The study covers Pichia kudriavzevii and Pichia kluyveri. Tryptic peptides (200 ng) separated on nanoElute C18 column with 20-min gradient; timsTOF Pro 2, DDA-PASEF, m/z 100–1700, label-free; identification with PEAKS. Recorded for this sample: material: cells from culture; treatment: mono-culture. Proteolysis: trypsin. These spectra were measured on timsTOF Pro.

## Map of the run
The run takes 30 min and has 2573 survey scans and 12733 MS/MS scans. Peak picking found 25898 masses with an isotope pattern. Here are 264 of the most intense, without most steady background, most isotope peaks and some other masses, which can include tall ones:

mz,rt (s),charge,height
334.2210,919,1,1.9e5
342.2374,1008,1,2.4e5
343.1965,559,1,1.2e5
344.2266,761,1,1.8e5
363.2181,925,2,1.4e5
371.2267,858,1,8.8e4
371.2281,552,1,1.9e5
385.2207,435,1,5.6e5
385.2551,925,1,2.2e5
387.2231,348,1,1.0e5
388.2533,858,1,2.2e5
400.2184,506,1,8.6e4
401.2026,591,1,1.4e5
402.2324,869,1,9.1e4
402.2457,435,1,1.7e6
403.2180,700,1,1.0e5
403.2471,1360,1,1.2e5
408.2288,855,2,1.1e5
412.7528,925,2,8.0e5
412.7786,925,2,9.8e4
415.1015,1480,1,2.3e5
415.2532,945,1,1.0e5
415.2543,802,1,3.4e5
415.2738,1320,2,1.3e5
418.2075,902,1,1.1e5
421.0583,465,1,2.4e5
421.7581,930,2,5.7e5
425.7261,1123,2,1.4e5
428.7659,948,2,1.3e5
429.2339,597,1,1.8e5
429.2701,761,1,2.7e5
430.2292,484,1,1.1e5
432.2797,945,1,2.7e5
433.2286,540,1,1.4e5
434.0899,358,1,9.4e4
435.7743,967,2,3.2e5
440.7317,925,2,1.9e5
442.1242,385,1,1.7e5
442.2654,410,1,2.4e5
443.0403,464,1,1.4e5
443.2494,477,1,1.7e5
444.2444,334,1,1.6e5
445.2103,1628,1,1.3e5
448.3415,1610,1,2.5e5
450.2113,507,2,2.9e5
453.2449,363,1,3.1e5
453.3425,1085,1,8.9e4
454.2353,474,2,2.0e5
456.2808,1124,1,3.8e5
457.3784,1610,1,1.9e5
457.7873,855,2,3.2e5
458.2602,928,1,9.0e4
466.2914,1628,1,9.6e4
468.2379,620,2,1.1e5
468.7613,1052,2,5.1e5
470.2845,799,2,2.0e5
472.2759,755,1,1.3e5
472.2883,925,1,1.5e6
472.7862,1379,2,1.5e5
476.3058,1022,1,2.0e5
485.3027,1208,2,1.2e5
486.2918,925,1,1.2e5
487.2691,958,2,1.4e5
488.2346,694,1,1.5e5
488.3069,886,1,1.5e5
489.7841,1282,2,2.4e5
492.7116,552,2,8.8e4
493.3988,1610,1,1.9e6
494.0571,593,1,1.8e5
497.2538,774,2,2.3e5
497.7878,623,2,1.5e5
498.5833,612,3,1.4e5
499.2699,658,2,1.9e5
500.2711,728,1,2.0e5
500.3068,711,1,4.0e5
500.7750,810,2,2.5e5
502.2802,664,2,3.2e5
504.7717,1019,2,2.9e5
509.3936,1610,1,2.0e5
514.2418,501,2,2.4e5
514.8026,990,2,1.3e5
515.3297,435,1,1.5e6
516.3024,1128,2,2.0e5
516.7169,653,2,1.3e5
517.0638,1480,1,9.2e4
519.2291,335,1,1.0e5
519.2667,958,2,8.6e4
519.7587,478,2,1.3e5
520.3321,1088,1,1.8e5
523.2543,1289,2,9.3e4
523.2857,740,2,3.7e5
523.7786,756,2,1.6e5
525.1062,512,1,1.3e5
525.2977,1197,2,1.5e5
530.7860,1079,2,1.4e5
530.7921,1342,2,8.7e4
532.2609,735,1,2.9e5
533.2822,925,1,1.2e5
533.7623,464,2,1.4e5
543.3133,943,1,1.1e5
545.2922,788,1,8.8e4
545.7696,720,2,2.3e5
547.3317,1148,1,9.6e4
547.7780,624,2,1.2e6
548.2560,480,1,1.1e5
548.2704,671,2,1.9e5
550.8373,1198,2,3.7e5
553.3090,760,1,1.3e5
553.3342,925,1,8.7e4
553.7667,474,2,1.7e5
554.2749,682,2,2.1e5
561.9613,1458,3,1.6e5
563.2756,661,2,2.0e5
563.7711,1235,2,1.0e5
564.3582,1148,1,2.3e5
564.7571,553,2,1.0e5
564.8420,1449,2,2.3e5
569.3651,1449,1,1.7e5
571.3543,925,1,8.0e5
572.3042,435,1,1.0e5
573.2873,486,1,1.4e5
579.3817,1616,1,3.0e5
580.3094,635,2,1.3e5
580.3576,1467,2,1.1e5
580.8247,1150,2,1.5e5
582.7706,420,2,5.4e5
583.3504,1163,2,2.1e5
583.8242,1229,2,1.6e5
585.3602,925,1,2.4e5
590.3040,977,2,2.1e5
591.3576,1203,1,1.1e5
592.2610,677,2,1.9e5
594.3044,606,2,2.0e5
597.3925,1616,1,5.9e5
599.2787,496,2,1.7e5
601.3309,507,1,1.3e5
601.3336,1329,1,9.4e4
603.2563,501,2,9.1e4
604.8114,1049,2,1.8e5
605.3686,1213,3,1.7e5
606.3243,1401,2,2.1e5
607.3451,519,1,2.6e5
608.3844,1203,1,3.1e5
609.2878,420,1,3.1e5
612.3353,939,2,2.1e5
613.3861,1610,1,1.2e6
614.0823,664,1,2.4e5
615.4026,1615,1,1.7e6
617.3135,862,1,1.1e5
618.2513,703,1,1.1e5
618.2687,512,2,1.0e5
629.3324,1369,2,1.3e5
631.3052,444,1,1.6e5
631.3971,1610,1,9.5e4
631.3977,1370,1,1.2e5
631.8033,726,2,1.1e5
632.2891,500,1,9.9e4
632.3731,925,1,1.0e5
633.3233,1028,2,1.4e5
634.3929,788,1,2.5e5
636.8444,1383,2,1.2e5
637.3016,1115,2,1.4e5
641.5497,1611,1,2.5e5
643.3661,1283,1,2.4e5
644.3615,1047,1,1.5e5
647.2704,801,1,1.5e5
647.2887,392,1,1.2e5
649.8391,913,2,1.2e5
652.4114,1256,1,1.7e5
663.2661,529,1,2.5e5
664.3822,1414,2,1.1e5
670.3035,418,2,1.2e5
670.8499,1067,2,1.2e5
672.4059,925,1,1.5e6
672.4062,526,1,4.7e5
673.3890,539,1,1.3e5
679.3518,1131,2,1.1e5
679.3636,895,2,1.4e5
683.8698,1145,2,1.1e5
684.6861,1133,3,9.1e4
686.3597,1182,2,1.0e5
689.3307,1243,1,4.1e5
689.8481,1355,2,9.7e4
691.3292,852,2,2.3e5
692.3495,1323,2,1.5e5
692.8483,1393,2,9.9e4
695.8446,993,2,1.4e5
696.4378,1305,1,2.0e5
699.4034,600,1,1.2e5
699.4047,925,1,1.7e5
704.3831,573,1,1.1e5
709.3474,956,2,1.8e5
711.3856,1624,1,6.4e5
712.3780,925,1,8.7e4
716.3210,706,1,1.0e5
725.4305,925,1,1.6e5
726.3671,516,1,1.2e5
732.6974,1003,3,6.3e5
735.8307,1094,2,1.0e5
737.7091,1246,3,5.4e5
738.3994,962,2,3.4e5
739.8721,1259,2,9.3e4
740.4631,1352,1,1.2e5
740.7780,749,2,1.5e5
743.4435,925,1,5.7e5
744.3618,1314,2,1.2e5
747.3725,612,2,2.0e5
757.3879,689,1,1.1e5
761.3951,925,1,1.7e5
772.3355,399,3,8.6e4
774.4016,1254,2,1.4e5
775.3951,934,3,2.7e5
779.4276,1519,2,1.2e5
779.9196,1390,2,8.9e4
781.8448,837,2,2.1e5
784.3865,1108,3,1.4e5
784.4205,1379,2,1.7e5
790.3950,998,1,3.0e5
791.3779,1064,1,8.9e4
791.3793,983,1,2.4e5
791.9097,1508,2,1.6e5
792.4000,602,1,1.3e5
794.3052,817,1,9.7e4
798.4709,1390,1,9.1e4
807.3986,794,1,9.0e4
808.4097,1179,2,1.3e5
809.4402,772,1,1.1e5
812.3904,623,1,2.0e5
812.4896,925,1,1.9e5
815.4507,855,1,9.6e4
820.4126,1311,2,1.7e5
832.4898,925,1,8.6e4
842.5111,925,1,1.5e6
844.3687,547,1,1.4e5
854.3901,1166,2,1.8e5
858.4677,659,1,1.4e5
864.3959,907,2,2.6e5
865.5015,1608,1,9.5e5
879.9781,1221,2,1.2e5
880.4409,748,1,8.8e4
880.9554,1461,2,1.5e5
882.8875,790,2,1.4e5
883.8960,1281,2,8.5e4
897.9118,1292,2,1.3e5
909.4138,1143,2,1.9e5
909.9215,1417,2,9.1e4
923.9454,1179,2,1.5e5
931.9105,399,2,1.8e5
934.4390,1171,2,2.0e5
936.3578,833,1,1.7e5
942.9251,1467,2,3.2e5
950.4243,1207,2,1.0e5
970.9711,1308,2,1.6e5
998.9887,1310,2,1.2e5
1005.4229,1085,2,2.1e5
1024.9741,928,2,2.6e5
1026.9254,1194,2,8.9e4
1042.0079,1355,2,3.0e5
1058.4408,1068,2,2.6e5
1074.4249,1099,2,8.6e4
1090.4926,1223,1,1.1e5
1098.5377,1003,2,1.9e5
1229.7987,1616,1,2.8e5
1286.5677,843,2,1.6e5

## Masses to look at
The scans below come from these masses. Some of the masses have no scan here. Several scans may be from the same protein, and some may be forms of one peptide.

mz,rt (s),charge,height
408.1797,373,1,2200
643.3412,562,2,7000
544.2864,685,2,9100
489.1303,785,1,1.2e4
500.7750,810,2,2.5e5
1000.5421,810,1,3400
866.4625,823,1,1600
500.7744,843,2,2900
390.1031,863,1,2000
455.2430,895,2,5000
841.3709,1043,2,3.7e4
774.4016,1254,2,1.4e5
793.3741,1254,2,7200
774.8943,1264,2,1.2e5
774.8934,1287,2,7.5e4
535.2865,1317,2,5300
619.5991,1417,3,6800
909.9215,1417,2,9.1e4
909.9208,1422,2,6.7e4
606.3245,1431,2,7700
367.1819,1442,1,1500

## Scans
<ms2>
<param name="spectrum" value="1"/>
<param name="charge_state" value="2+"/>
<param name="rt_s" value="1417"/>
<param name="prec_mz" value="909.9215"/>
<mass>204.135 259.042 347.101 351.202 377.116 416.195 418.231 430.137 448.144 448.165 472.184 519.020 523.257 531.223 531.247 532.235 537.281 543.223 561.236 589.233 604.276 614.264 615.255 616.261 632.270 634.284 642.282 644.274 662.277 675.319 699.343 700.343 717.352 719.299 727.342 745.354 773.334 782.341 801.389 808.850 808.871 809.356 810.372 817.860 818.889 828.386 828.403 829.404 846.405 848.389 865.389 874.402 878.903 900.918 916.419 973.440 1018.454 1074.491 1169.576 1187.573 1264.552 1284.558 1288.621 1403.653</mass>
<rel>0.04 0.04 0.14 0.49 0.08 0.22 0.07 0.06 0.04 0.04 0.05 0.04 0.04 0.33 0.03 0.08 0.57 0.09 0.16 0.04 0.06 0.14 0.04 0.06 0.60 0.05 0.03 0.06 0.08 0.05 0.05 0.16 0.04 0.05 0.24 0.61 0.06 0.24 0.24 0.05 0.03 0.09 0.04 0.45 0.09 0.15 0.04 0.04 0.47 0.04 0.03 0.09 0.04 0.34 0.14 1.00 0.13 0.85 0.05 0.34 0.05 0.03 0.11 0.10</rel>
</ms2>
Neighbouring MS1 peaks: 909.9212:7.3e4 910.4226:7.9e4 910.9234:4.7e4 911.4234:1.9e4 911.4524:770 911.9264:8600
Peptide matches:
1. AIAC[+57.0215]DTLTGDTYWFGK (99%)
Protein: Purine nucleoside permease (DAPK24_012540, A0AAV5QZN4)
Assigned peaks: 973.44 -> y(8) | 1074.49 -> y(9) | 745.35 -> b(7) | 632.27 -> b(6) | 537.28 -> y(4) | 351.20 -> y(3) | 846.41 -> b(8) | 817.86 -> y(14)²⁺ | 900.92 -> prec-H2O²⁺ | 1187.57 -> y(10) | 531.22 -> b(5) | 727.34 -> b(7)-H2O | 782.34 -> y(13)²⁺ | 801.39 -> y(6) | 416.20 -> b(4) | 700.34 -> y(5) | 828.39 -> b(8)-H2O | 614.26 -> b(6)-H2O | 916.42 -> y(7) | 347.10 -> AC[+57.0215]D internal | 1018.45 -> b(10) | 1288.62 -> y(11) | 1403.65 -> y(12) | 874.40 -> y(15)²⁺ | 809.36 -> y(14)-H2O²⁺ M+1 | 604.28 -> a(6) | 773.33 -> y(13)-H2O²⁺ | 808.85 -> y(14)-H2O²⁺ | 1264.55 -> b(12)-H2O | 204.14 -> y(2) | 865.39 -> y(15)-H2O²⁺

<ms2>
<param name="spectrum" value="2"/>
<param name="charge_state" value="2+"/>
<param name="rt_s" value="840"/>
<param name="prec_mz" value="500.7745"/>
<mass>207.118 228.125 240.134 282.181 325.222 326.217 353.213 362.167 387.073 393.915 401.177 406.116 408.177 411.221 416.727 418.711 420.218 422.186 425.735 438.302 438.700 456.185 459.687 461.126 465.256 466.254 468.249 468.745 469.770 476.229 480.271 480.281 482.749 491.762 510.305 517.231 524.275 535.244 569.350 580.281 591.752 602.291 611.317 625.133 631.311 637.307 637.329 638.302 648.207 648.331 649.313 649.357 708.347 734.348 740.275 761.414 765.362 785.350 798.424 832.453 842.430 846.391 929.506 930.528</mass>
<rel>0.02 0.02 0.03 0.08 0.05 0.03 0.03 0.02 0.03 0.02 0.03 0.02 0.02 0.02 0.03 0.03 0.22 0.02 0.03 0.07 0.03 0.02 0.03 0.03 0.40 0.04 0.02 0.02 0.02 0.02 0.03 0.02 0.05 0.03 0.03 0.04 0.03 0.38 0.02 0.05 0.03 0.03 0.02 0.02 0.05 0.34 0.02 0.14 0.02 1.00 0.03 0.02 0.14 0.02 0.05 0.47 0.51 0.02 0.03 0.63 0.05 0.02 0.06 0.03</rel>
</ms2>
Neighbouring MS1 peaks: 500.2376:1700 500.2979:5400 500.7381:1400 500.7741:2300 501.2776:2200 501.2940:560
Peptide matches:
1. APAIIDSASR (99%)
Protein: Peptidase A1 domain-containing protein (DAPK24_013070, A0AAV5R0D7)
Assigned peaks: 648.33 -> y(6) | 832.45 -> y(8) | 761.41 -> y(7) | 465.26 -> y(9)²⁺ | 535.24 -> y(5) | 420.22 -> y(4) | 282.18 -> PAI internal | 929.51 -> y(9) | 631.31 -> y(6)-NH3 | 325.22 -> a(4) | 517.23 -> y(5)-H2O | 416.73 -> y(8)²⁺ | 353.21 -> b(4) | 240.13 -> b(3)

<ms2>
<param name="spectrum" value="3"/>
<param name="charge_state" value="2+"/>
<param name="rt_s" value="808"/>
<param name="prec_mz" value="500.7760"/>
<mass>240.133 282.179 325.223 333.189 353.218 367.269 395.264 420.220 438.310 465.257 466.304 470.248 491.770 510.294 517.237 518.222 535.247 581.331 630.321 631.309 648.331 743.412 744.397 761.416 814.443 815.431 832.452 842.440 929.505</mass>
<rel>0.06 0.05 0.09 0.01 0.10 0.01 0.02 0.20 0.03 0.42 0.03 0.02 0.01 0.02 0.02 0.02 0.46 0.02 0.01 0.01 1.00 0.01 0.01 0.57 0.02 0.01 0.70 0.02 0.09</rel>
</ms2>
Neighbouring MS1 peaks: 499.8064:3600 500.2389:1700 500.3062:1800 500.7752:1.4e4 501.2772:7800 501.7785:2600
Same precursor as scan 2. The peaks in common include scan 2's b(4), y(4), y(5), y(6), y(7), y(8), y(9) and y(9)²⁺.
Peptide matches:
1. APAIIDSASR (99%)
Protein: Peptidase A1 domain-containing protein (DAPK24_013070, A0AAV5R0D7)
Assigned peaks: 648.33 -> y(6) | 832.45 -> y(8) | 761.42 -> y(7) | 535.25 -> y(5) | 465.26 -> y(9)²⁺ | 420.22 -> y(4) | 353.22 -> b(4) | 929.51 -> y(9) | 325.22 -> a(4) | 240.13 -> b(3) | 282.18 -> PAI internal | 438.31 -> a(5) | 466.30 -> b(5) | 510.29 -> PAIID internal | 395.26 -> PAII internal | 581.33 -> b(6) | 518.22 -> y(5)-NH3 | 814.44 -> y(8)-H2O | 517.24 -> y(5)-H2O | 491.77 -> prec-H2O²⁺ | 631.31 -> y(6)-NH3 | 630.32 -> y(6)-H2O | 815.43 -> y(8)-NH3 | 333.19 -> y(3) | 743.41 -> y(7)-H2O

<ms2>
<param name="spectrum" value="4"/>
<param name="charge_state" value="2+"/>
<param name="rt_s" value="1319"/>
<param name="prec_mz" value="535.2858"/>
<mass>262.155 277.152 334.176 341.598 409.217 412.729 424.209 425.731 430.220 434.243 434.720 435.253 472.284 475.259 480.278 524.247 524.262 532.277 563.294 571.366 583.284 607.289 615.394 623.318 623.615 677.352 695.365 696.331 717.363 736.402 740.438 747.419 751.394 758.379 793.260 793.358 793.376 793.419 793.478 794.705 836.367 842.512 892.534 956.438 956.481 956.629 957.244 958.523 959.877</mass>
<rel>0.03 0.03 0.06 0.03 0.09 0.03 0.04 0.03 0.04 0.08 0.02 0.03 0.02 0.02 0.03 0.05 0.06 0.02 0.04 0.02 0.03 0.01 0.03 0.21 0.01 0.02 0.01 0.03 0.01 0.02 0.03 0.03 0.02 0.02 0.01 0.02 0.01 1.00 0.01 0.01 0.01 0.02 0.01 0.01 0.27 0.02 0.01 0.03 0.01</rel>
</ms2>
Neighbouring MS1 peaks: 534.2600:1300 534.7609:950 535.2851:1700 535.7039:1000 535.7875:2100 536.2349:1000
Peptide matches:
1. IYGLVDFSR (99%)
Protein: Purine nucleoside permease (DAPK24_012540, A0AAV5QZN4)
Assigned peaks: 793.42 -> y(7) | 956.48 -> y(8) | 623.32 -> y(5) | 409.22 -> y(3) | 334.18 -> b(3) | 524.25 -> y(4) | 277.15 -> b(2) | 262.16 -> y(2) | 736.40 -> y(6)

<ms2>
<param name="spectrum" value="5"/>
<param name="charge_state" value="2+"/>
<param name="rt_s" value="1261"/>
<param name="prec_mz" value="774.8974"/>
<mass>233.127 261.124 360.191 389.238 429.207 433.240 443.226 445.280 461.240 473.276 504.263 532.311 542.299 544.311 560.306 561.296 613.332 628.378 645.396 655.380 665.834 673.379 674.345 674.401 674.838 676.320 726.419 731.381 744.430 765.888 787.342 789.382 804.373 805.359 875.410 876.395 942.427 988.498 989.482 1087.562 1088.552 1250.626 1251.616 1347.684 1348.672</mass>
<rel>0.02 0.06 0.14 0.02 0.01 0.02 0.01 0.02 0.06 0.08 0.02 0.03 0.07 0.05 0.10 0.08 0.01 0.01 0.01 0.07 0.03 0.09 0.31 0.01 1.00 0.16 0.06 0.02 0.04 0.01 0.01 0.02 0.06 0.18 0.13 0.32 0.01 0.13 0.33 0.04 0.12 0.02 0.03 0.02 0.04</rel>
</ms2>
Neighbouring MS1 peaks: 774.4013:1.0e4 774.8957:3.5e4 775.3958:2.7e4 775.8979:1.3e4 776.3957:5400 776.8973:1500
Peptide matches:
1. SLPYVLAEN[+0.9840]GDIEK (99%)
Protein: Peptidase A1 domain-containing protein (DAPK24_013070, A0AAV5R0D7)
Assigned peaks: 674.84 -> y(12)²⁺ | 989.48 -> y(9) | 876.40 -> y(8) | 805.36 -> y(7) | 676.32 -> y(6) | 360.19 -> PYV internal | 988.50 -> b(9) | 1088.55 -> y(10) | 560.31 -> b(5) | 473.28 -> LPYV internal | 561.30 -> y(5) | 542.30 -> b(5)-H2O | 655.38 -> b(6)-H2O | 261.12 -> PY internal | 726.42 -> b(7)-H2O | 461.24 -> b(4) | 544.31 -> PYVLA internal | 1348.67 -> y(12) | 744.43 -> b(7) | 665.83 -> y(12)-H2O²⁺ | 1251.62 -> y(11) | 532.31 -> a(5) | 731.38 -> y(13)²⁺ | 233.13 -> PY-CO internal | 504.26 -> y(4) | 389.24 -> y(3) | 765.89 -> prec-H2O²⁺ | 443.23 -> b(4)-H2O | 787.34 -> y(7)-H2O

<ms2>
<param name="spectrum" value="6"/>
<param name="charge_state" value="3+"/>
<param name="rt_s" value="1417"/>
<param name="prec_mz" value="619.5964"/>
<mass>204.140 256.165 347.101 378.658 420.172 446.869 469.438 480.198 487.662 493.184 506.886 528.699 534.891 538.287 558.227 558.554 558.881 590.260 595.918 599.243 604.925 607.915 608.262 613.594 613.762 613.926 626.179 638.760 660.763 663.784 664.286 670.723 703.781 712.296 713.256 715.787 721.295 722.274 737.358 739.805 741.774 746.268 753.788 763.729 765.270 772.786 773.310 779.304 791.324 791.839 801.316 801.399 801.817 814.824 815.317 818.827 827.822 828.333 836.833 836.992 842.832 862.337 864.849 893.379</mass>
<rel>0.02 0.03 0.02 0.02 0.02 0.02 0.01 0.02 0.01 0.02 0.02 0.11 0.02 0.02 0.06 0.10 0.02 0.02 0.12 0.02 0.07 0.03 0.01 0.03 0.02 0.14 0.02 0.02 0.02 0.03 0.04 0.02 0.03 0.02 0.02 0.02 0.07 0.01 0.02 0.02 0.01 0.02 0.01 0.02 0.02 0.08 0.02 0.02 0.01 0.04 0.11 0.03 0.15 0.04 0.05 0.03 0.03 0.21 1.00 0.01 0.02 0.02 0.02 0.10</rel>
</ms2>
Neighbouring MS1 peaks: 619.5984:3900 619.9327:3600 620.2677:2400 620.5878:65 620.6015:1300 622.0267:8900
Peptide matches: unknown

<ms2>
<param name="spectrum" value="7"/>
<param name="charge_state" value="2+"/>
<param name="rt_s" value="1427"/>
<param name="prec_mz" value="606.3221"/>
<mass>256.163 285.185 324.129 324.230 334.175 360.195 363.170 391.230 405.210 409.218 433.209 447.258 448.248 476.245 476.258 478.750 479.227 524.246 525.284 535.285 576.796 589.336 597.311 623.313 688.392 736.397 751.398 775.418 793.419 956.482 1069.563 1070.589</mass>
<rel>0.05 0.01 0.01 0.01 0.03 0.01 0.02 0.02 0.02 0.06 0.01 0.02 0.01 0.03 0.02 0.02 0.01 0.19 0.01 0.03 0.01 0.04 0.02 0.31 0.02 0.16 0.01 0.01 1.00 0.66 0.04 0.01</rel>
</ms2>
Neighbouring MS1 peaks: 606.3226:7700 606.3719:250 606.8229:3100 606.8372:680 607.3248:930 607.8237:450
Compared with scan 4, this peptide measures about 142.07 Da heavier. Recurring here: that scan's y(3), y(4), y(5), y(6), y(7) and y(8). Moved by the same mass: scan 4's b(3) to 476.25 (b(5) here).
Peptide matches:
1. AAIYGLVDFSR (99%)
Protein: Purine nucleoside permease (DAPK24_012540, A0AAV5QZN4)
Assigned peaks: 793.42 -> y(7) | 956.48 -> y(8) | 623.31 -> y(5) | 524.25 -> y(4) | 736.40 -> y(6) | 409.22 -> y(3) | 256.16 -> b(3) | 589.34 -> b(6) | 1069.56 -> y(9) | 334.18 -> IYG internal | 476.25 -> b(5) | 535.29 -> y(9)²⁺ | 447.26 -> IYGL internal | 405.21 -> AIYG internal | 597.31 -> prec-H2O²⁺ | 478.75 -> y(8)²⁺

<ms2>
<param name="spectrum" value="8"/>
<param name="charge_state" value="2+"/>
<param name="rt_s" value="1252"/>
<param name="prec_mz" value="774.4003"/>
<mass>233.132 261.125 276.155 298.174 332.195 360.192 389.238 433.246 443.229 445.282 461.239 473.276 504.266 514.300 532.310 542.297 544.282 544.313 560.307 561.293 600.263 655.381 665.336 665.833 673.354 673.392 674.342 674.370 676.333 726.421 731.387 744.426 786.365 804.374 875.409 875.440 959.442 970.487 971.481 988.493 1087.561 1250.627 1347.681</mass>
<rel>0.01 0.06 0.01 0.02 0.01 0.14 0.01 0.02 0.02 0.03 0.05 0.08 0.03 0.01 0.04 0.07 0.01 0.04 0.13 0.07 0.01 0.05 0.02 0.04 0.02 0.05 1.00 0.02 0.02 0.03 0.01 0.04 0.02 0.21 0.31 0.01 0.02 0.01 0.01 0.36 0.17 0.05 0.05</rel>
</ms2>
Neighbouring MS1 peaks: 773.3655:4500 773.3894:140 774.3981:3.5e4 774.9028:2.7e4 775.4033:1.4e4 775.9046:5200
Relative to scan 5, this peptide measures about 0.99 Da lighter. Recurring here: that scan's b(4), b(5), b(7), y(3), y(4) and y(5). Moved by the same mass: that scan's y(7) to 804.37, y(8) to 875.41, y(9) to 988.49, y(10) to 1087.56, y(11) to 1250.63.
Peptide matches:
1. SLPYVLAENGDIEK (99%)
Protein: Peptidase A1 domain-containing protein (DAPK24_013070, A0AAV5R0D7)
Assigned peaks: 674.34 -> y(12)²⁺ | 988.49 -> y(9) | 875.41 -> y(8) | 804.37 -> y(7) | 1087.56 -> y(10) | 360.19 -> PYV internal | 560.31 -> b(5) | 473.28 -> LPYV internal | 561.29 -> y(5) | 542.30 -> b(5)-H2O | 261.13 -> PY internal | 1347.68 -> y(12) | 655.38 -> b(6)-H2O | 673.39 -> b(6) | 1250.63 -> y(11) | 461.24 -> b(4) | 665.83 -> y(12)-NH3²⁺ | 532.31 -> a(5) | 544.31 -> PYVLA internal | 744.43 -> b(7) | 726.42 -> b(7)-H2O | 504.27 -> y(4) | 433.25 -> a(4) | 673.35 -> PYVLAE internal | 298.17 -> b(3) | 443.23 -> b(4)-H2O | 786.37 -> y(7)-H2O | 665.34 -> y(12)-H2O²⁺ | 276.16 -> y(2) | 544.28 -> y(10)²⁺ | 389.24 -> y(3) | 970.49 -> b(9)-NH3

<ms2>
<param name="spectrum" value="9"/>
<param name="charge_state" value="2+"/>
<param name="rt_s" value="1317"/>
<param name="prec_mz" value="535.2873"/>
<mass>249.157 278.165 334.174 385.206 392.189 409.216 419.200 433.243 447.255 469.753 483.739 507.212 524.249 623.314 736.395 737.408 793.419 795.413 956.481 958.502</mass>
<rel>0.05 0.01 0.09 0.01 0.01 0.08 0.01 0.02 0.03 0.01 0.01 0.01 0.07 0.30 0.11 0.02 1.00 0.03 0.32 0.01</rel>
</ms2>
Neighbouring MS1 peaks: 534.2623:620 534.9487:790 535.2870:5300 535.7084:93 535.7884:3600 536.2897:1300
Same precursor as scan 4 and at about the same time. Recurring here: that scan's b(3), y(3), y(4), y(5), y(6), y(7) and y(8).
Peptide matches:
1. IYGLVDFSR (99%)
Protein: Purine nucleoside permease (DAPK24_012540, A0AAV5QZN4)
Assigned peaks: 793.42 -> y(7) | 956.48 -> y(8) | 623.31 -> y(5) | 736.40 -> y(6) | 334.17 -> b(3) | 409.22 -> y(3) | 524.25 -> y(4) | 249.16 -> a(2) | 447.26 -> b(4) | 433.24 -> YGLV internal | 507.21 -> y(4)-NH3 | 392.19 -> y(3)-NH3 | 385.21 -> GLVD internal

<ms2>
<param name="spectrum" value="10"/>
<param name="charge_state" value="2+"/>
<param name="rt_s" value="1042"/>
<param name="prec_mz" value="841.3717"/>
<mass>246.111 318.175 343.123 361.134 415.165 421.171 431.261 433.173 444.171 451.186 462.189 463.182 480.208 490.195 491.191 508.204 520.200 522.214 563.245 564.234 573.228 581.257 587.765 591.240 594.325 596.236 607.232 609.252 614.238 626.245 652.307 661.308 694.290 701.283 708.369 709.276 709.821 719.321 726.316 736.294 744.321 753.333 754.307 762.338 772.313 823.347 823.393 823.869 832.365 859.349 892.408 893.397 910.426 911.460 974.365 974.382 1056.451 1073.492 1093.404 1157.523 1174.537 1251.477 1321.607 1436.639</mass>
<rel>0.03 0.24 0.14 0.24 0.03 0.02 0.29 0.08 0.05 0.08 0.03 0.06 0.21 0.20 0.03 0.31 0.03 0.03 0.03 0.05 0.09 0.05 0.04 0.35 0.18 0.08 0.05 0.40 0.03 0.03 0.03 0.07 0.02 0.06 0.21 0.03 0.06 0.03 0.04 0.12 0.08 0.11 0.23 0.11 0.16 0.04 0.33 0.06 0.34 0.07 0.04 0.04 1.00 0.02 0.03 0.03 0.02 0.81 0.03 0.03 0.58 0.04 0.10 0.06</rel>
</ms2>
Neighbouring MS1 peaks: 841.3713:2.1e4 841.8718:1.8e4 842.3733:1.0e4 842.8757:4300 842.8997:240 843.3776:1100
Peptide matches:
1. SASDFTYSDNYLGNK (99%)
Protein: Purine nucleoside permease (DAPK24_012540, A0AAV5QZN4)
Assigned peaks: 910.43 -> y(8) | 1073.49 -> y(9) | 1174.54 -> y(10) | 609.25 -> b(6) | 591.24 -> b(6)-H2O | 832.37 -> prec-H2O²⁺ | 823.39 -> y(7) | 508.20 -> b(5) | 431.26 -> y(4) | 318.18 -> y(3) | 361.13 -> b(4) | 754.31 -> b(7)-H2O | 480.21 -> a(5) | 708.37 -> y(6) | 490.20 -> b(5)-H2O | 594.33 -> y(5) | 772.31 -> b(7) | 343.12 -> b(4)-H2O | 762.34 -> y(13)²⁺ | 753.33 -> y(13)-H2O²⁺ | 1321.61 -> y(11) | 744.32 -> a(7) | 859.35 -> b(8) | 661.31 -> y(11)²⁺ | 709.82 -> y(12)-H2O²⁺ | 1436.64 -> y(12) | 581.26 -> a(6) | 587.77 -> y(10)²⁺ | 892.41 -> y(8)-H2O | 1251.48 -> b(11) | 893.40 -> y(8)-NH3 | 652.31 -> y(11)-H2O²⁺ | 974.38 -> b(9) | 246.11 -> b(3) | 1157.52 -> y(10)-NH3 | 1056.45 -> y(9)-NH3 | 421.17 -> ASDF internal

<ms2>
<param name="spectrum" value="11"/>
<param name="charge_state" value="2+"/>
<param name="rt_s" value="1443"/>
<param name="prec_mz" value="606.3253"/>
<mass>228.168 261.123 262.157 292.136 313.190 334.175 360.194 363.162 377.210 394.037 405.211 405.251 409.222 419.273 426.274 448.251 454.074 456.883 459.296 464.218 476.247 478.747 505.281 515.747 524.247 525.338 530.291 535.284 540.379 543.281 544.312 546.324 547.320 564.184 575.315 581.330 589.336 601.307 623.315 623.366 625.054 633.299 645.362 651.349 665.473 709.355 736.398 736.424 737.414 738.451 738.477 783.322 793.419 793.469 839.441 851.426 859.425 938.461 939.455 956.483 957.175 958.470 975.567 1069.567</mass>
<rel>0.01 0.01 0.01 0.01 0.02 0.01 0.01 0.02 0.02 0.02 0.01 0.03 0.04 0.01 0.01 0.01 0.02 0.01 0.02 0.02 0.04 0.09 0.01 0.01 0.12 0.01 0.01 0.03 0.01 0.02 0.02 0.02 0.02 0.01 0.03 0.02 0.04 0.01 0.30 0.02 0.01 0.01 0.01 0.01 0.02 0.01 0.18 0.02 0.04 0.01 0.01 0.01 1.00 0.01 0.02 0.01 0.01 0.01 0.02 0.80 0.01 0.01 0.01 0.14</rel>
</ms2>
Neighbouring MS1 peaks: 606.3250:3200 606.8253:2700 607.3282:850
Same precursor as scan 7 and at about the same time. The peaks in common include that scan's y(4), y(5), y(6), y(7), y(8), y(8)²⁺, y(9) and y(9)²⁺.
Peptide matches:
1. AAIYGLVDFSR (99%)
Protein: Purine nucleoside permease (DAPK24_012540, A0AAV5QZN4)
Assigned peaks: 793.42 -> y(7) | 956.48 -> y(8) | 623.32 -> y(5) | 736.40 -> y(6) | 1069.57 -> y(9) | 524.25 -> y(4) | 478.75 -> y(8)²⁺ | 476.25 -> b(5) | 409.22 -> y(3) | 589.34 -> b(6) | 535.28 -> y(9)²⁺ | 939.46 -> y(8)-NH3 | 228.17 -> a(3) | 360.19 -> y(6)-NH3²⁺ | 334.18 -> IYG internal | 405.21 -> AIYG internal

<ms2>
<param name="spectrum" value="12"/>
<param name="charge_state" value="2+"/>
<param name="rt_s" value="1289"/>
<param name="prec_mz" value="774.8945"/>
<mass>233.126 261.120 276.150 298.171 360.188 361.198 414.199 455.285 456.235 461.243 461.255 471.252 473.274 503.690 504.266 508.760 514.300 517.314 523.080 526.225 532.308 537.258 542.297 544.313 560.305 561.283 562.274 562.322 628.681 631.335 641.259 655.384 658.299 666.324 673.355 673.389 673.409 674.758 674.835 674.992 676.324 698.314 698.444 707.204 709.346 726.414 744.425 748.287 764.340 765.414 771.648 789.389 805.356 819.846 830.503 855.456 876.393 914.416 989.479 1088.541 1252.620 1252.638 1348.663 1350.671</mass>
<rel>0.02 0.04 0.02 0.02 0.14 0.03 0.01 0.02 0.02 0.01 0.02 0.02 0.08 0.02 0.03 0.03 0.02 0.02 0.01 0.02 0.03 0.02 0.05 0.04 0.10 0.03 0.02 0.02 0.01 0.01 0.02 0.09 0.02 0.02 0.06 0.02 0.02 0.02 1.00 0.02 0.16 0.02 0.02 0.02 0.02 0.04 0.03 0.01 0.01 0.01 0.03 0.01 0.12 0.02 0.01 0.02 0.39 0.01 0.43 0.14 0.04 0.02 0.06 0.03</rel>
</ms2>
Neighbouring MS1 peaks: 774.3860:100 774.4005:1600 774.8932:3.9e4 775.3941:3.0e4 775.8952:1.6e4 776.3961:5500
Same precursor as scan 5 and at about the same time. Shared peaks include scan 5's y(5), y(6), y(7), y(8), y(9), y(10), y(12) and y(12)²⁺.
Peptide matches:
1. SLPYVLAEN[+0.9840]GDIEK (95%)
Protein: Peptidase A1 domain-containing protein (DAPK24_013070, A0AAV5R0D7)
Assigned peaks: 674.84 -> y(12)²⁺ | 989.48 -> y(9) | 876.39 -> y(8) | 676.32 -> y(6) | 360.19 -> PYV internal | 1088.54 -> y(10) | 805.36 -> y(7) | 560.31 -> b(5) | 655.38 -> b(6)-H2O | 473.27 -> LPYV internal | 673.36 -> PYVLAE internal | 1348.66 -> y(12) | 542.30 -> b(5)-H2O | 726.41 -> b(7)-H2O | 544.31 -> PYVLA internal | 532.31 -> a(5) | 561.28 -> y(5) | 744.43 -> b(7) | 504.27 -> y(4) | 673.39 -> b(6) | 855.46 -> b(8)-H2O | 658.30 -> y(6)-H2O | 298.17 -> b(3) | 666.32 -> y(12)-NH3²⁺ | 461.24 -> b(4)

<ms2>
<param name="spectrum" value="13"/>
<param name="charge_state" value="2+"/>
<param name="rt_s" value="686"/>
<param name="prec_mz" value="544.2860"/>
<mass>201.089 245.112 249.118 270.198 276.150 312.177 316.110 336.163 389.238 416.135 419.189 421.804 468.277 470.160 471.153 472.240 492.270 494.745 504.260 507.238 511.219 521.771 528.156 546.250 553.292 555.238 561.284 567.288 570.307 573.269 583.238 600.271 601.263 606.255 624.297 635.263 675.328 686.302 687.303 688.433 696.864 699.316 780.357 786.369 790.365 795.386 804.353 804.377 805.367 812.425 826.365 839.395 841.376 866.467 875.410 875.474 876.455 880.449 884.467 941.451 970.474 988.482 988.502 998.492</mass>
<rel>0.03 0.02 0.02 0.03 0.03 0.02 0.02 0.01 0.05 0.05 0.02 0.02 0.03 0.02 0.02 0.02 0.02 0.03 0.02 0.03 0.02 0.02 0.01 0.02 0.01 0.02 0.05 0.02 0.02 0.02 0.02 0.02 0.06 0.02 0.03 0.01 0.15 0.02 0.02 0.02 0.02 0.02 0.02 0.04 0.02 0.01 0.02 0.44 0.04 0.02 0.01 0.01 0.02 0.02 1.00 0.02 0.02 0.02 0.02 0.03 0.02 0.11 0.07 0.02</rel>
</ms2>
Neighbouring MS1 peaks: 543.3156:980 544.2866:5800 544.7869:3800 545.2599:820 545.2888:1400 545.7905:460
Against scan 8, this peptide measures about 460.23 Da lighter. Shared peaks include scan 8's y(3), y(4), y(5), y(7), y(8) and y(9).
Peptide matches:
1. VLAENGDIEK (99%)
Protein: Peptidase A1 domain-containing protein (DAPK24_013070, A0AAV5R0D7)
Assigned peaks: 875.41 -> y(8) | 804.38 -> y(7) | 675.33 -> y(6) | 988.50 -> y(9) | 389.24 -> y(3) | 561.28 -> y(5) | 786.37 -> y(7)-H2O | 941.45 -> b(9) | 494.75 -> y(9)²⁺ | 970.47 -> y(9)-H2O | 812.43 -> b(8) | 567.29 -> b(6)-NH3 | 504.26 -> y(4) | 795.39 -> b(8)-NH3

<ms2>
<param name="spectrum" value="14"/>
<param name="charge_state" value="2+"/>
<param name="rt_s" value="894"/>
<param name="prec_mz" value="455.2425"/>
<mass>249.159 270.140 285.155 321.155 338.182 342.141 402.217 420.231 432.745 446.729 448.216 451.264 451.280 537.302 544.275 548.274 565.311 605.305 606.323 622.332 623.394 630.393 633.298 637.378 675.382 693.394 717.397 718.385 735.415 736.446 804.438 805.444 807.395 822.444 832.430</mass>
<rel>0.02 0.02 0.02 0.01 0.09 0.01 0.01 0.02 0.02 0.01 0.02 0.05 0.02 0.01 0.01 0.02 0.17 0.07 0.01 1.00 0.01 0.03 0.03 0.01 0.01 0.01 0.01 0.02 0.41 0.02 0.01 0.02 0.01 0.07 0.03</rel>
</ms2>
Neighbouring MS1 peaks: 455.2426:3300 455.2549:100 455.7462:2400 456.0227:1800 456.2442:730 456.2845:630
Peptide matches:
1. SSLGNLYR (99%)
Protein: Nuclear transport factor 2 (DAPK24_045840, A0AAV5R8X3)
Assigned peaks: 622.33 -> y(5) | 735.42 -> y(6) | 565.31 -> y(4) | 338.18 -> y(2) | 822.44 -> y(7) | 605.31 -> y(5)-NH3 | 451.26 -> y(3) | 285.16 -> LGN internal | 548.27 -> y(4)-NH3 | 270.14 -> b(3)-H2O | 718.39 -> y(6)-NH3 | 448.22 -> GNLY internal | 446.73 -> prec-NH3²⁺ | 321.16 -> y(2)-NH3 | 804.44 -> y(7)-H2O

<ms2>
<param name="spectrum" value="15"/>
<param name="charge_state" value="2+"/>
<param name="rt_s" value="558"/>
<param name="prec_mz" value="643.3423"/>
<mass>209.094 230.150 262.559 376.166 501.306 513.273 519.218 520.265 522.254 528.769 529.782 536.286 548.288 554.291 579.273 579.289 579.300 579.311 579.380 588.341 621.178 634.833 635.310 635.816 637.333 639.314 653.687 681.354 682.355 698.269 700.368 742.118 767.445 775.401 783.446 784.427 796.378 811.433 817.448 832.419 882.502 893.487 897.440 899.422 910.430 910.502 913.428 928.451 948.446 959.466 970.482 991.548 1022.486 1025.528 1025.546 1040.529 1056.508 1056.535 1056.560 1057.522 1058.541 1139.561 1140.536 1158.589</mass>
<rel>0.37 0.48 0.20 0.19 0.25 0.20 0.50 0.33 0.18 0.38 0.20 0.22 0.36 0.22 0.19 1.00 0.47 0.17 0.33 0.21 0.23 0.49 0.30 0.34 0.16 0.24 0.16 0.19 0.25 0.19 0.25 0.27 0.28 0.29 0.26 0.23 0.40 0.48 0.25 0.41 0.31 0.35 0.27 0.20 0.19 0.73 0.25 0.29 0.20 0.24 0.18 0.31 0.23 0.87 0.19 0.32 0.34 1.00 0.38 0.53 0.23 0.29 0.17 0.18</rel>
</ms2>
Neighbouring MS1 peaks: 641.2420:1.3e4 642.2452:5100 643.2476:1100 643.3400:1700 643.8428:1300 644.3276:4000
Peptide matches:
1. KTPQNELVDNK (99%)
Protein: Adenylyl cyclase-associated protein (DAPK24_033890, A0AAV5R5N0)
Assigned peaks: 579.29 -> y(10)²⁺ | 1056.54 -> y(9) | 1025.53 -> b(9) | 910.50 -> b(8) | 634.83 -> prec-NH3²⁺ | 811.43 -> b(7) | 230.15 -> b(2) | 528.77 -> y(9)²⁺ | 893.49 -> b(8)-NH3 | 520.27 -> y(9)-NH3²⁺ | 882.50 -> a(8) | 1139.56 -> b(10) | 959.47 -> y(8) | 588.34 -> y(5) | 513.27 -> b(9)²⁺ | 681.35 -> PQNELV internal | 1140.54 -> y(10)-NH3

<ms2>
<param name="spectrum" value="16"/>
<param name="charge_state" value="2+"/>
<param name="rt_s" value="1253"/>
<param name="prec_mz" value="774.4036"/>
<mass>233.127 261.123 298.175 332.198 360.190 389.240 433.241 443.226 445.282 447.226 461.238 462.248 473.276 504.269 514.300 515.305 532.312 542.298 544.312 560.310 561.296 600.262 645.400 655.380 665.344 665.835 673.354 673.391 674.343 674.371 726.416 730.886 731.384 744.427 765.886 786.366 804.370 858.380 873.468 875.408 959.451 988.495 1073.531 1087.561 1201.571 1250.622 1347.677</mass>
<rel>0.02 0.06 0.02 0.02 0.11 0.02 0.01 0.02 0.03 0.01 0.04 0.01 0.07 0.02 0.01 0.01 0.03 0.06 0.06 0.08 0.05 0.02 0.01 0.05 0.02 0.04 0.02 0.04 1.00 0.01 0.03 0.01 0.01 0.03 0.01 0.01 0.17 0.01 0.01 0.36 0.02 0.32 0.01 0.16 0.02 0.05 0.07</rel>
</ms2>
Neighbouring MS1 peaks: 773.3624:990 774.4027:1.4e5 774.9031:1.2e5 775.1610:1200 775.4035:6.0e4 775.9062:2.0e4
Same precursor as scan 8 and at about the same time. Recurring here: scan 8's y(4), y(7), y(8), y(9), y(10), y(11), y(12) and y(12)²⁺.
Peptide matches:
1. SLPYVLAENGDIEK (99%)
Protein: Peptidase A1 domain-containing protein (DAPK24_013070, A0AAV5R0D7)
Assigned peaks: 674.34 -> y(12)²⁺ | 875.41 -> y(8) | 988.50 -> y(9) | 804.37 -> y(7) | 1087.56 -> y(10) | 360.19 -> PYV internal | 560.31 -> b(5) | 473.28 -> LPYV internal | 1347.68 -> y(12) | 261.12 -> PY internal | 542.30 -> b(5)-H2O | 544.31 -> PYVLA internal | 1250.62 -> y(11) | 655.38 -> b(6)-H2O | 665.84 -> y(12)-NH3²⁺ | 673.39 -> b(6) | 461.24 -> b(4) | 532.31 -> a(5) | 744.43 -> b(7) | 726.42 -> b(7)-H2O | 389.24 -> y(3) | 665.34 -> y(12)-H2O²⁺ | 233.13 -> PY-CO internal | 298.18 -> b(3) | 673.35 -> PYVLAE internal | 443.23 -> b(4)-H2O | 504.27 -> y(4) | 645.40 -> a(6) | 731.38 -> y(13)²⁺ M+1 | 730.89 -> y(13)²⁺ | 858.38 -> y(8)-NH3 | 786.37 -> y(7)-H2O | 433.24 -> a(4) | 765.89 -> prec-NH3²⁺ | 873.47 -> b(8)

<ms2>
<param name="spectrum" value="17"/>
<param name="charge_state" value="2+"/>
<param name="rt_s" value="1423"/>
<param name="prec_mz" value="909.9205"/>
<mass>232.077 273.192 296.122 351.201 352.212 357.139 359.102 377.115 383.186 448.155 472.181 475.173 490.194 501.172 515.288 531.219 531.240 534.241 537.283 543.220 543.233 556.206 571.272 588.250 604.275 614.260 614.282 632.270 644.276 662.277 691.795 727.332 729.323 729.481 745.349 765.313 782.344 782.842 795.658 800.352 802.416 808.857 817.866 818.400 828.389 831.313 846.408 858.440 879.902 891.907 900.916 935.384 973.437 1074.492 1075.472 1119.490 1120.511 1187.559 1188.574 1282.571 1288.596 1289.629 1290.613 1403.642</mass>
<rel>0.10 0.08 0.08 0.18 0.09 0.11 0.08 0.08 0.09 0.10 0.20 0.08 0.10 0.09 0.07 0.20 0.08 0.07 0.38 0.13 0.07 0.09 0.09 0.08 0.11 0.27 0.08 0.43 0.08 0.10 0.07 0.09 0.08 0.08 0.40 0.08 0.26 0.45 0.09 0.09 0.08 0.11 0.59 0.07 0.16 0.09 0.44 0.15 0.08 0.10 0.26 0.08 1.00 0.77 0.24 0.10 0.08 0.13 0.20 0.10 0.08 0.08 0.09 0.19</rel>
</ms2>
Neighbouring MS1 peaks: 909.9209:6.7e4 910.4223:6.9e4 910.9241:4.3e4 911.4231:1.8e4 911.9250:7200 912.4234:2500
The same precursor as scan 1 and at about the same time. Shared peaks include scan 1's y(4), y(8), y(9), y(10), y(11), y(12), y(13)²⁺ and y(14)²⁺.
Peptide matches:
1. AIAC[+57.0215]DTLTGDTYWFGK (99%)
Protein: Purine nucleoside permease (DAPK24_012540, A0AAV5QZN4)
Assigned peaks: 973.44 -> y(8) | 1074.49 -> y(9) | 817.87 -> y(14)²⁺ | 782.84 -> y(13)²⁺ M+1 | 846.41 -> b(8) | 632.27 -> b(6) | 745.35 -> b(7) | 537.28 -> y(4) | 614.26 -> b(6)-H2O | 782.34 -> y(13)²⁺ | 900.92 -> prec-H2O²⁺ | 531.22 -> b(5) | 1403.64 -> y(12) | 351.20 -> y(3) | 828.39 -> b(8)-H2O | 1187.56 -> y(10) | 808.86 -> y(14)-H2O²⁺ | 604.28 -> a(6) | 1282.57 -> b(12) | 490.19 -> C[+57.0215]DTL internal | 1119.49 -> b(11) | 727.33 -> b(7)-H2O | 1288.60 -> y(11) | 818.40 -> a(8)

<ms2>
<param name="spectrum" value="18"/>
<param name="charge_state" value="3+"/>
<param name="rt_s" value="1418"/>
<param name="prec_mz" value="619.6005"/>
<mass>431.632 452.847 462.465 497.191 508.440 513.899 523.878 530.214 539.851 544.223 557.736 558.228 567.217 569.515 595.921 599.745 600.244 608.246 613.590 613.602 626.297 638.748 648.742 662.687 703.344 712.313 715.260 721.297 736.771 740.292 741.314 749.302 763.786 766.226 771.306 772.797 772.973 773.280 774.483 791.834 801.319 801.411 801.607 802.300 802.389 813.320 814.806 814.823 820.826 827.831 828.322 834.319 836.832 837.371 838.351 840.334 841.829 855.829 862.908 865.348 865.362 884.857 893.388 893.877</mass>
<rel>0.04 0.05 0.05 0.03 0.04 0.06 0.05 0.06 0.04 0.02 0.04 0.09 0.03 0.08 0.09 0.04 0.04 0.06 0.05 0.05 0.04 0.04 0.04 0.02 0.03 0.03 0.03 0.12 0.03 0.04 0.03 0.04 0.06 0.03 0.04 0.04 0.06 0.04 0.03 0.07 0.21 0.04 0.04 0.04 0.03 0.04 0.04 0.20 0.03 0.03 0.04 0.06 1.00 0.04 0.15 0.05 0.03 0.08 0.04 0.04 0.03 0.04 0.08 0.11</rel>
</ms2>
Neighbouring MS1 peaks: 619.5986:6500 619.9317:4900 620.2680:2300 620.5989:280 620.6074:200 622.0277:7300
Peptide matches: unknown

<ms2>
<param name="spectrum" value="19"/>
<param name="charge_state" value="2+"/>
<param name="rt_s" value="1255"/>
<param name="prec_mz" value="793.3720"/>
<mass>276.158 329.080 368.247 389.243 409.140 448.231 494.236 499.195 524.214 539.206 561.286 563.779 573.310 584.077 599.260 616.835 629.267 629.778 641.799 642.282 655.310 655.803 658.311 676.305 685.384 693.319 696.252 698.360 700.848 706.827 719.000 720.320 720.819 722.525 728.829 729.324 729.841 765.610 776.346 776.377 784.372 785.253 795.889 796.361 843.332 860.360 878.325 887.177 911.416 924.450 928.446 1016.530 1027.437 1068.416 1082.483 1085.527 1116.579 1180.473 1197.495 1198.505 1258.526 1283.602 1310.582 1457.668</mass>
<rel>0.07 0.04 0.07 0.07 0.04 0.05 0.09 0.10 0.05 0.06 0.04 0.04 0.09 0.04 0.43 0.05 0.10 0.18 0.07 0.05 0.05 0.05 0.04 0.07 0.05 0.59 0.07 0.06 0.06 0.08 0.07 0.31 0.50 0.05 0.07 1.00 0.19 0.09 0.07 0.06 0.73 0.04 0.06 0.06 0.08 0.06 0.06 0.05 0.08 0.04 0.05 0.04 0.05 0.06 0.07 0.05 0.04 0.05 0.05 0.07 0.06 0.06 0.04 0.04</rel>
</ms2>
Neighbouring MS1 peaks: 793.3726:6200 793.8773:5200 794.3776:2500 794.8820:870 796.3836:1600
Peptide matches: unassigned

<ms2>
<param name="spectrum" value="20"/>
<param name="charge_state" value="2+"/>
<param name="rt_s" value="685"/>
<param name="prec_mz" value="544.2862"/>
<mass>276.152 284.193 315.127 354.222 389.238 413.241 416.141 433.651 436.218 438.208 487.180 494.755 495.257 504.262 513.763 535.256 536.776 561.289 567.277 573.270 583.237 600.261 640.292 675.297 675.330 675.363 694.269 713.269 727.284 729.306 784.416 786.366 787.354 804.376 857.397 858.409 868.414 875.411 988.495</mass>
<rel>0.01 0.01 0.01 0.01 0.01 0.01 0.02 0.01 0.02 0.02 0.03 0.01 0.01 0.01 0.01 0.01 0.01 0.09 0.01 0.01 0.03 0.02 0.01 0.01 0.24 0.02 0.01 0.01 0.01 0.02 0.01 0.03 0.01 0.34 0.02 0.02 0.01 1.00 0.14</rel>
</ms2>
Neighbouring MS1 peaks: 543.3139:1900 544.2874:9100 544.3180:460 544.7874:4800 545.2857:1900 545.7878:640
The same precursor as scan 13 and at about the same time. The peaks in common include scan 13's y(3), y(4), y(5), y(6), y(7), y(8), y(9) and y(9)²⁺.
Peptide matches:
1. VLAENGDIEK (99%)
Protein: Peptidase A1 domain-containing protein (DAPK24_013070, A0AAV5R0D7)
Assigned peaks: 875.41 -> y(8) | 804.38 -> y(7) | 675.33 -> y(6) | 988.50 -> y(9) | 561.29 -> y(5) | 786.37 -> y(7)-H2O | 438.21 -> y(8)²⁺ | 416.14 -> ENGD internal | 857.40 -> y(8)-H2O | 276.15 -> y(2) | 787.35 -> y(7)-NH3 | 389.24 -> y(3) | 495.26 -> y(9)²⁺ M+1 | 315.13 -> AEN internal | 504.26 -> y(4) | 284.19 -> b(3) | 413.24 -> b(4) | 494.76 -> y(9)²⁺ | 567.28 -> b(6)-NH3

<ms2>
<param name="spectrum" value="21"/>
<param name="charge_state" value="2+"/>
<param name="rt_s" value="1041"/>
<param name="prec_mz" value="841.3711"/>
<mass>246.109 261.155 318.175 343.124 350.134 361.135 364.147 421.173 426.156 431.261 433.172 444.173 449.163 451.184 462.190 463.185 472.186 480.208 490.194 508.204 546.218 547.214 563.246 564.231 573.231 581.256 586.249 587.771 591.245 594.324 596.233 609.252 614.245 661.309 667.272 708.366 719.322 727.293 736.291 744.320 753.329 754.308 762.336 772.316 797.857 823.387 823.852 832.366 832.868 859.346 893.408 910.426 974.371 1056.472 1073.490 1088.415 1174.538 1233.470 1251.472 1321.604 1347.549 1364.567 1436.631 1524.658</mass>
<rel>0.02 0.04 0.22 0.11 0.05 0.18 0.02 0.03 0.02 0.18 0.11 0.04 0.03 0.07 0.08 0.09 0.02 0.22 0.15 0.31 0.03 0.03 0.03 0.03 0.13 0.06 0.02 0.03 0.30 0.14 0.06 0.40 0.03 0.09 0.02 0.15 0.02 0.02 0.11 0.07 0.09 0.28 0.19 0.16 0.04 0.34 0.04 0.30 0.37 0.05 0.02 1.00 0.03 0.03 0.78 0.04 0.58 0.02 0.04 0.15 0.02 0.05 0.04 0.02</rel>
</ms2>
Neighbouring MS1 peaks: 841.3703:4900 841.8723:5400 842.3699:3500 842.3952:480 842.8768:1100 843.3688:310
The same precursor as scan 10 and at about the same time. Recurring here: scan 10's y(8), y(9), y(10), y(10)²⁺, y(11), y(11)²⁺, y(12) and y(13)²⁺.
Peptide matches:
1. SASDFTYSDNYLGNK (99%)
Protein: Purine nucleoside permease (DAPK24_012540, A0AAV5QZN4)
Assigned peaks: 910.43 -> y(8) | 1073.49 -> y(9) | 1174.54 -> y(10) | 609.25 -> b(6) | 832.87 -> prec-H2O²⁺ M+1 | 823.39 -> y(7) | 508.20 -> b(5) | 591.25 -> b(6)-H2O | 832.37 -> prec-H2O²⁺ | 754.31 -> b(7)-H2O | 480.21 -> a(5) | 318.18 -> y(3) | 762.34 -> y(13)²⁺ | 361.14 -> b(4) | 431.26 -> y(4) | 772.32 -> b(7) | 708.37 -> y(6) | 1321.60 -> y(11) | 490.19 -> b(5)-H2O | 594.32 -> y(5) | 343.12 -> b(4)-H2O | 753.33 -> y(13)-H2O²⁺ | 661.31 -> y(11)²⁺ | 744.32 -> a(7) | 451.18 -> SDFT internal | 581.26 -> a(6) | 859.35 -> b(8) | 350.13 -> SDF internal | 1364.57 -> b(12) | 1436.63 -> y(12) | 797.86 -> y(14)²⁺ | 261.16 -> y(2) | 1088.42 -> b(10) | 1251.47 -> b(11) | 974.37 -> b(9) | 1056.47 -> y(9)-NH3 | 421.17 -> ASDF internal | 587.77 -> y(10)²⁺ | 893.41 -> y(8)-NH3 | 364.15 -> DFT internal | 246.11 -> b(3) | 1233.47 -> b(11)-H2O

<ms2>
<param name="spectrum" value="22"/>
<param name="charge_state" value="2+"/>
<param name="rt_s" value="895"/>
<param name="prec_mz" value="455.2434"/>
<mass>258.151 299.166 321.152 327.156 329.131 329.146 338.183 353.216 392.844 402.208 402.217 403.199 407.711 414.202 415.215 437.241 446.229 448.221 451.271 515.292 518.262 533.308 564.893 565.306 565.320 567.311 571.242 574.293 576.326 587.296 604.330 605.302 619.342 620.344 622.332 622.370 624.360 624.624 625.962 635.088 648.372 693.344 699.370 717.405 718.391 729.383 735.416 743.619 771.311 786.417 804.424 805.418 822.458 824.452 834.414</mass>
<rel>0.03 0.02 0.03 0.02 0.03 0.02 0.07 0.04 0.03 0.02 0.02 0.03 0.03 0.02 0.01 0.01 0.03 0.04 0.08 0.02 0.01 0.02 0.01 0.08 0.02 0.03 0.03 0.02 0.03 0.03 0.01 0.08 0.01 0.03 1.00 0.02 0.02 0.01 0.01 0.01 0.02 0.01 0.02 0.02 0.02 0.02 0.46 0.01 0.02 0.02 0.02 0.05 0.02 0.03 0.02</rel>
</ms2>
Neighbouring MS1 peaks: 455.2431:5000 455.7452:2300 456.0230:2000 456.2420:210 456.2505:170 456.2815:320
Same precursor as scan 14 and at about the same time. Recurring here: that scan's y(2), y(3), y(4), y(5), y(6) and y(7).
Peptide matches:
1. SSLGNLYR (99%)
Protein: Nuclear transport factor 2 (DAPK24_045840, A0AAV5R8X3)
Assigned peaks: 622.33 -> y(5) | 735.42 -> y(6) | 565.31 -> y(4) | 605.30 -> y(5)-NH3 | 451.27 -> y(3) | 338.18 -> y(2) | 805.42 -> y(7)-NH3 | 448.22 -> GNLY internal | 321.15 -> y(2)-NH3 | 446.23 -> prec-H2O²⁺ | 718.39 -> y(6)-NH3 | 822.46 -> y(7) | 804.42 -> y(7)-H2O

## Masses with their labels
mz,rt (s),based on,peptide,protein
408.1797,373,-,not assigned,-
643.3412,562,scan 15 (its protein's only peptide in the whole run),KTPQNELVDNK,Adenylyl cyclase-associated protein (A0AAV5R5N0) (rests on one peptide)
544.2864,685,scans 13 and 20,VLAENGDIEK,Peptidase A1 domain-containing protein (A0AAV5R0D7)
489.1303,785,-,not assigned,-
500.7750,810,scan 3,APAIIDSASR,Peptidase A1 domain-containing protein (A0AAV5R0D7)
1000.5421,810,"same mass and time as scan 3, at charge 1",APAIIDSASR,Peptidase A1 domain-containing protein (A0AAV5R0D7)
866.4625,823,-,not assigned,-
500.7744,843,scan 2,APAIIDSASR,Peptidase A1 domain-containing protein (A0AAV5R0D7)
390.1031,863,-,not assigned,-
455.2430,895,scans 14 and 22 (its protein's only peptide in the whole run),SSLGNLYR,Nuclear transport factor 2 (A0AAV5R8X3) (rests on one peptide)
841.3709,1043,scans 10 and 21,SASDFTYSDNYLGNK,Purine nucleoside permease (A0AAV5QZN4)
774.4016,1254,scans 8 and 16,SLPYVLAENGDIEK,Peptidase A1 domain-containing protein (A0AAV5R0D7)
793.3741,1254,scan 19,not assigned,-
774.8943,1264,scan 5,SLPYVLAEN[+0.9840]GDIEK,Peptidase A1 domain-containing protein (A0AAV5R0D7)
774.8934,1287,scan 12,SLPYVLAEN[+0.9840]GDIEK,Peptidase A1 domain-containing protein (A0AAV5R0D7)
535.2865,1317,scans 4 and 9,IYGLVDFSR,Purine nucleoside permease (A0AAV5QZN4)
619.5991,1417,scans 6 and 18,not assigned,-
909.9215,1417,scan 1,AIAC[+57.0215]DTLTGDTYWFGK,Purine nucleoside permease (A0AAV5QZN4)
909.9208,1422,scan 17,AIAC[+57.0215]DTLTGDTYWFGK,Purine nucleoside permease (A0AAV5QZN4)
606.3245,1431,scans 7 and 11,AAIYGLVDFSR,Purine nucleoside permease (A0AAV5QZN4)
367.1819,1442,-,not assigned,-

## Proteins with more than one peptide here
- Scans 1, 4, 7, 9, 10, 11, 17 and 21: 4 peptides of Purine nucleoside permease (DAPK24_012540, A0AAV5QZN4). These scans cover residues 263-278, 315-325 and 331-345 of its 418 residues.
- Scans 2, 3, 5, 8, 12, 13, 16 and 20: 3 peptides of Peptidase A1 domain-containing protein (DAPK24_013070, A0AAV5R0D7). These scans cover residues 436-449 and 558-567 of its 749 residues.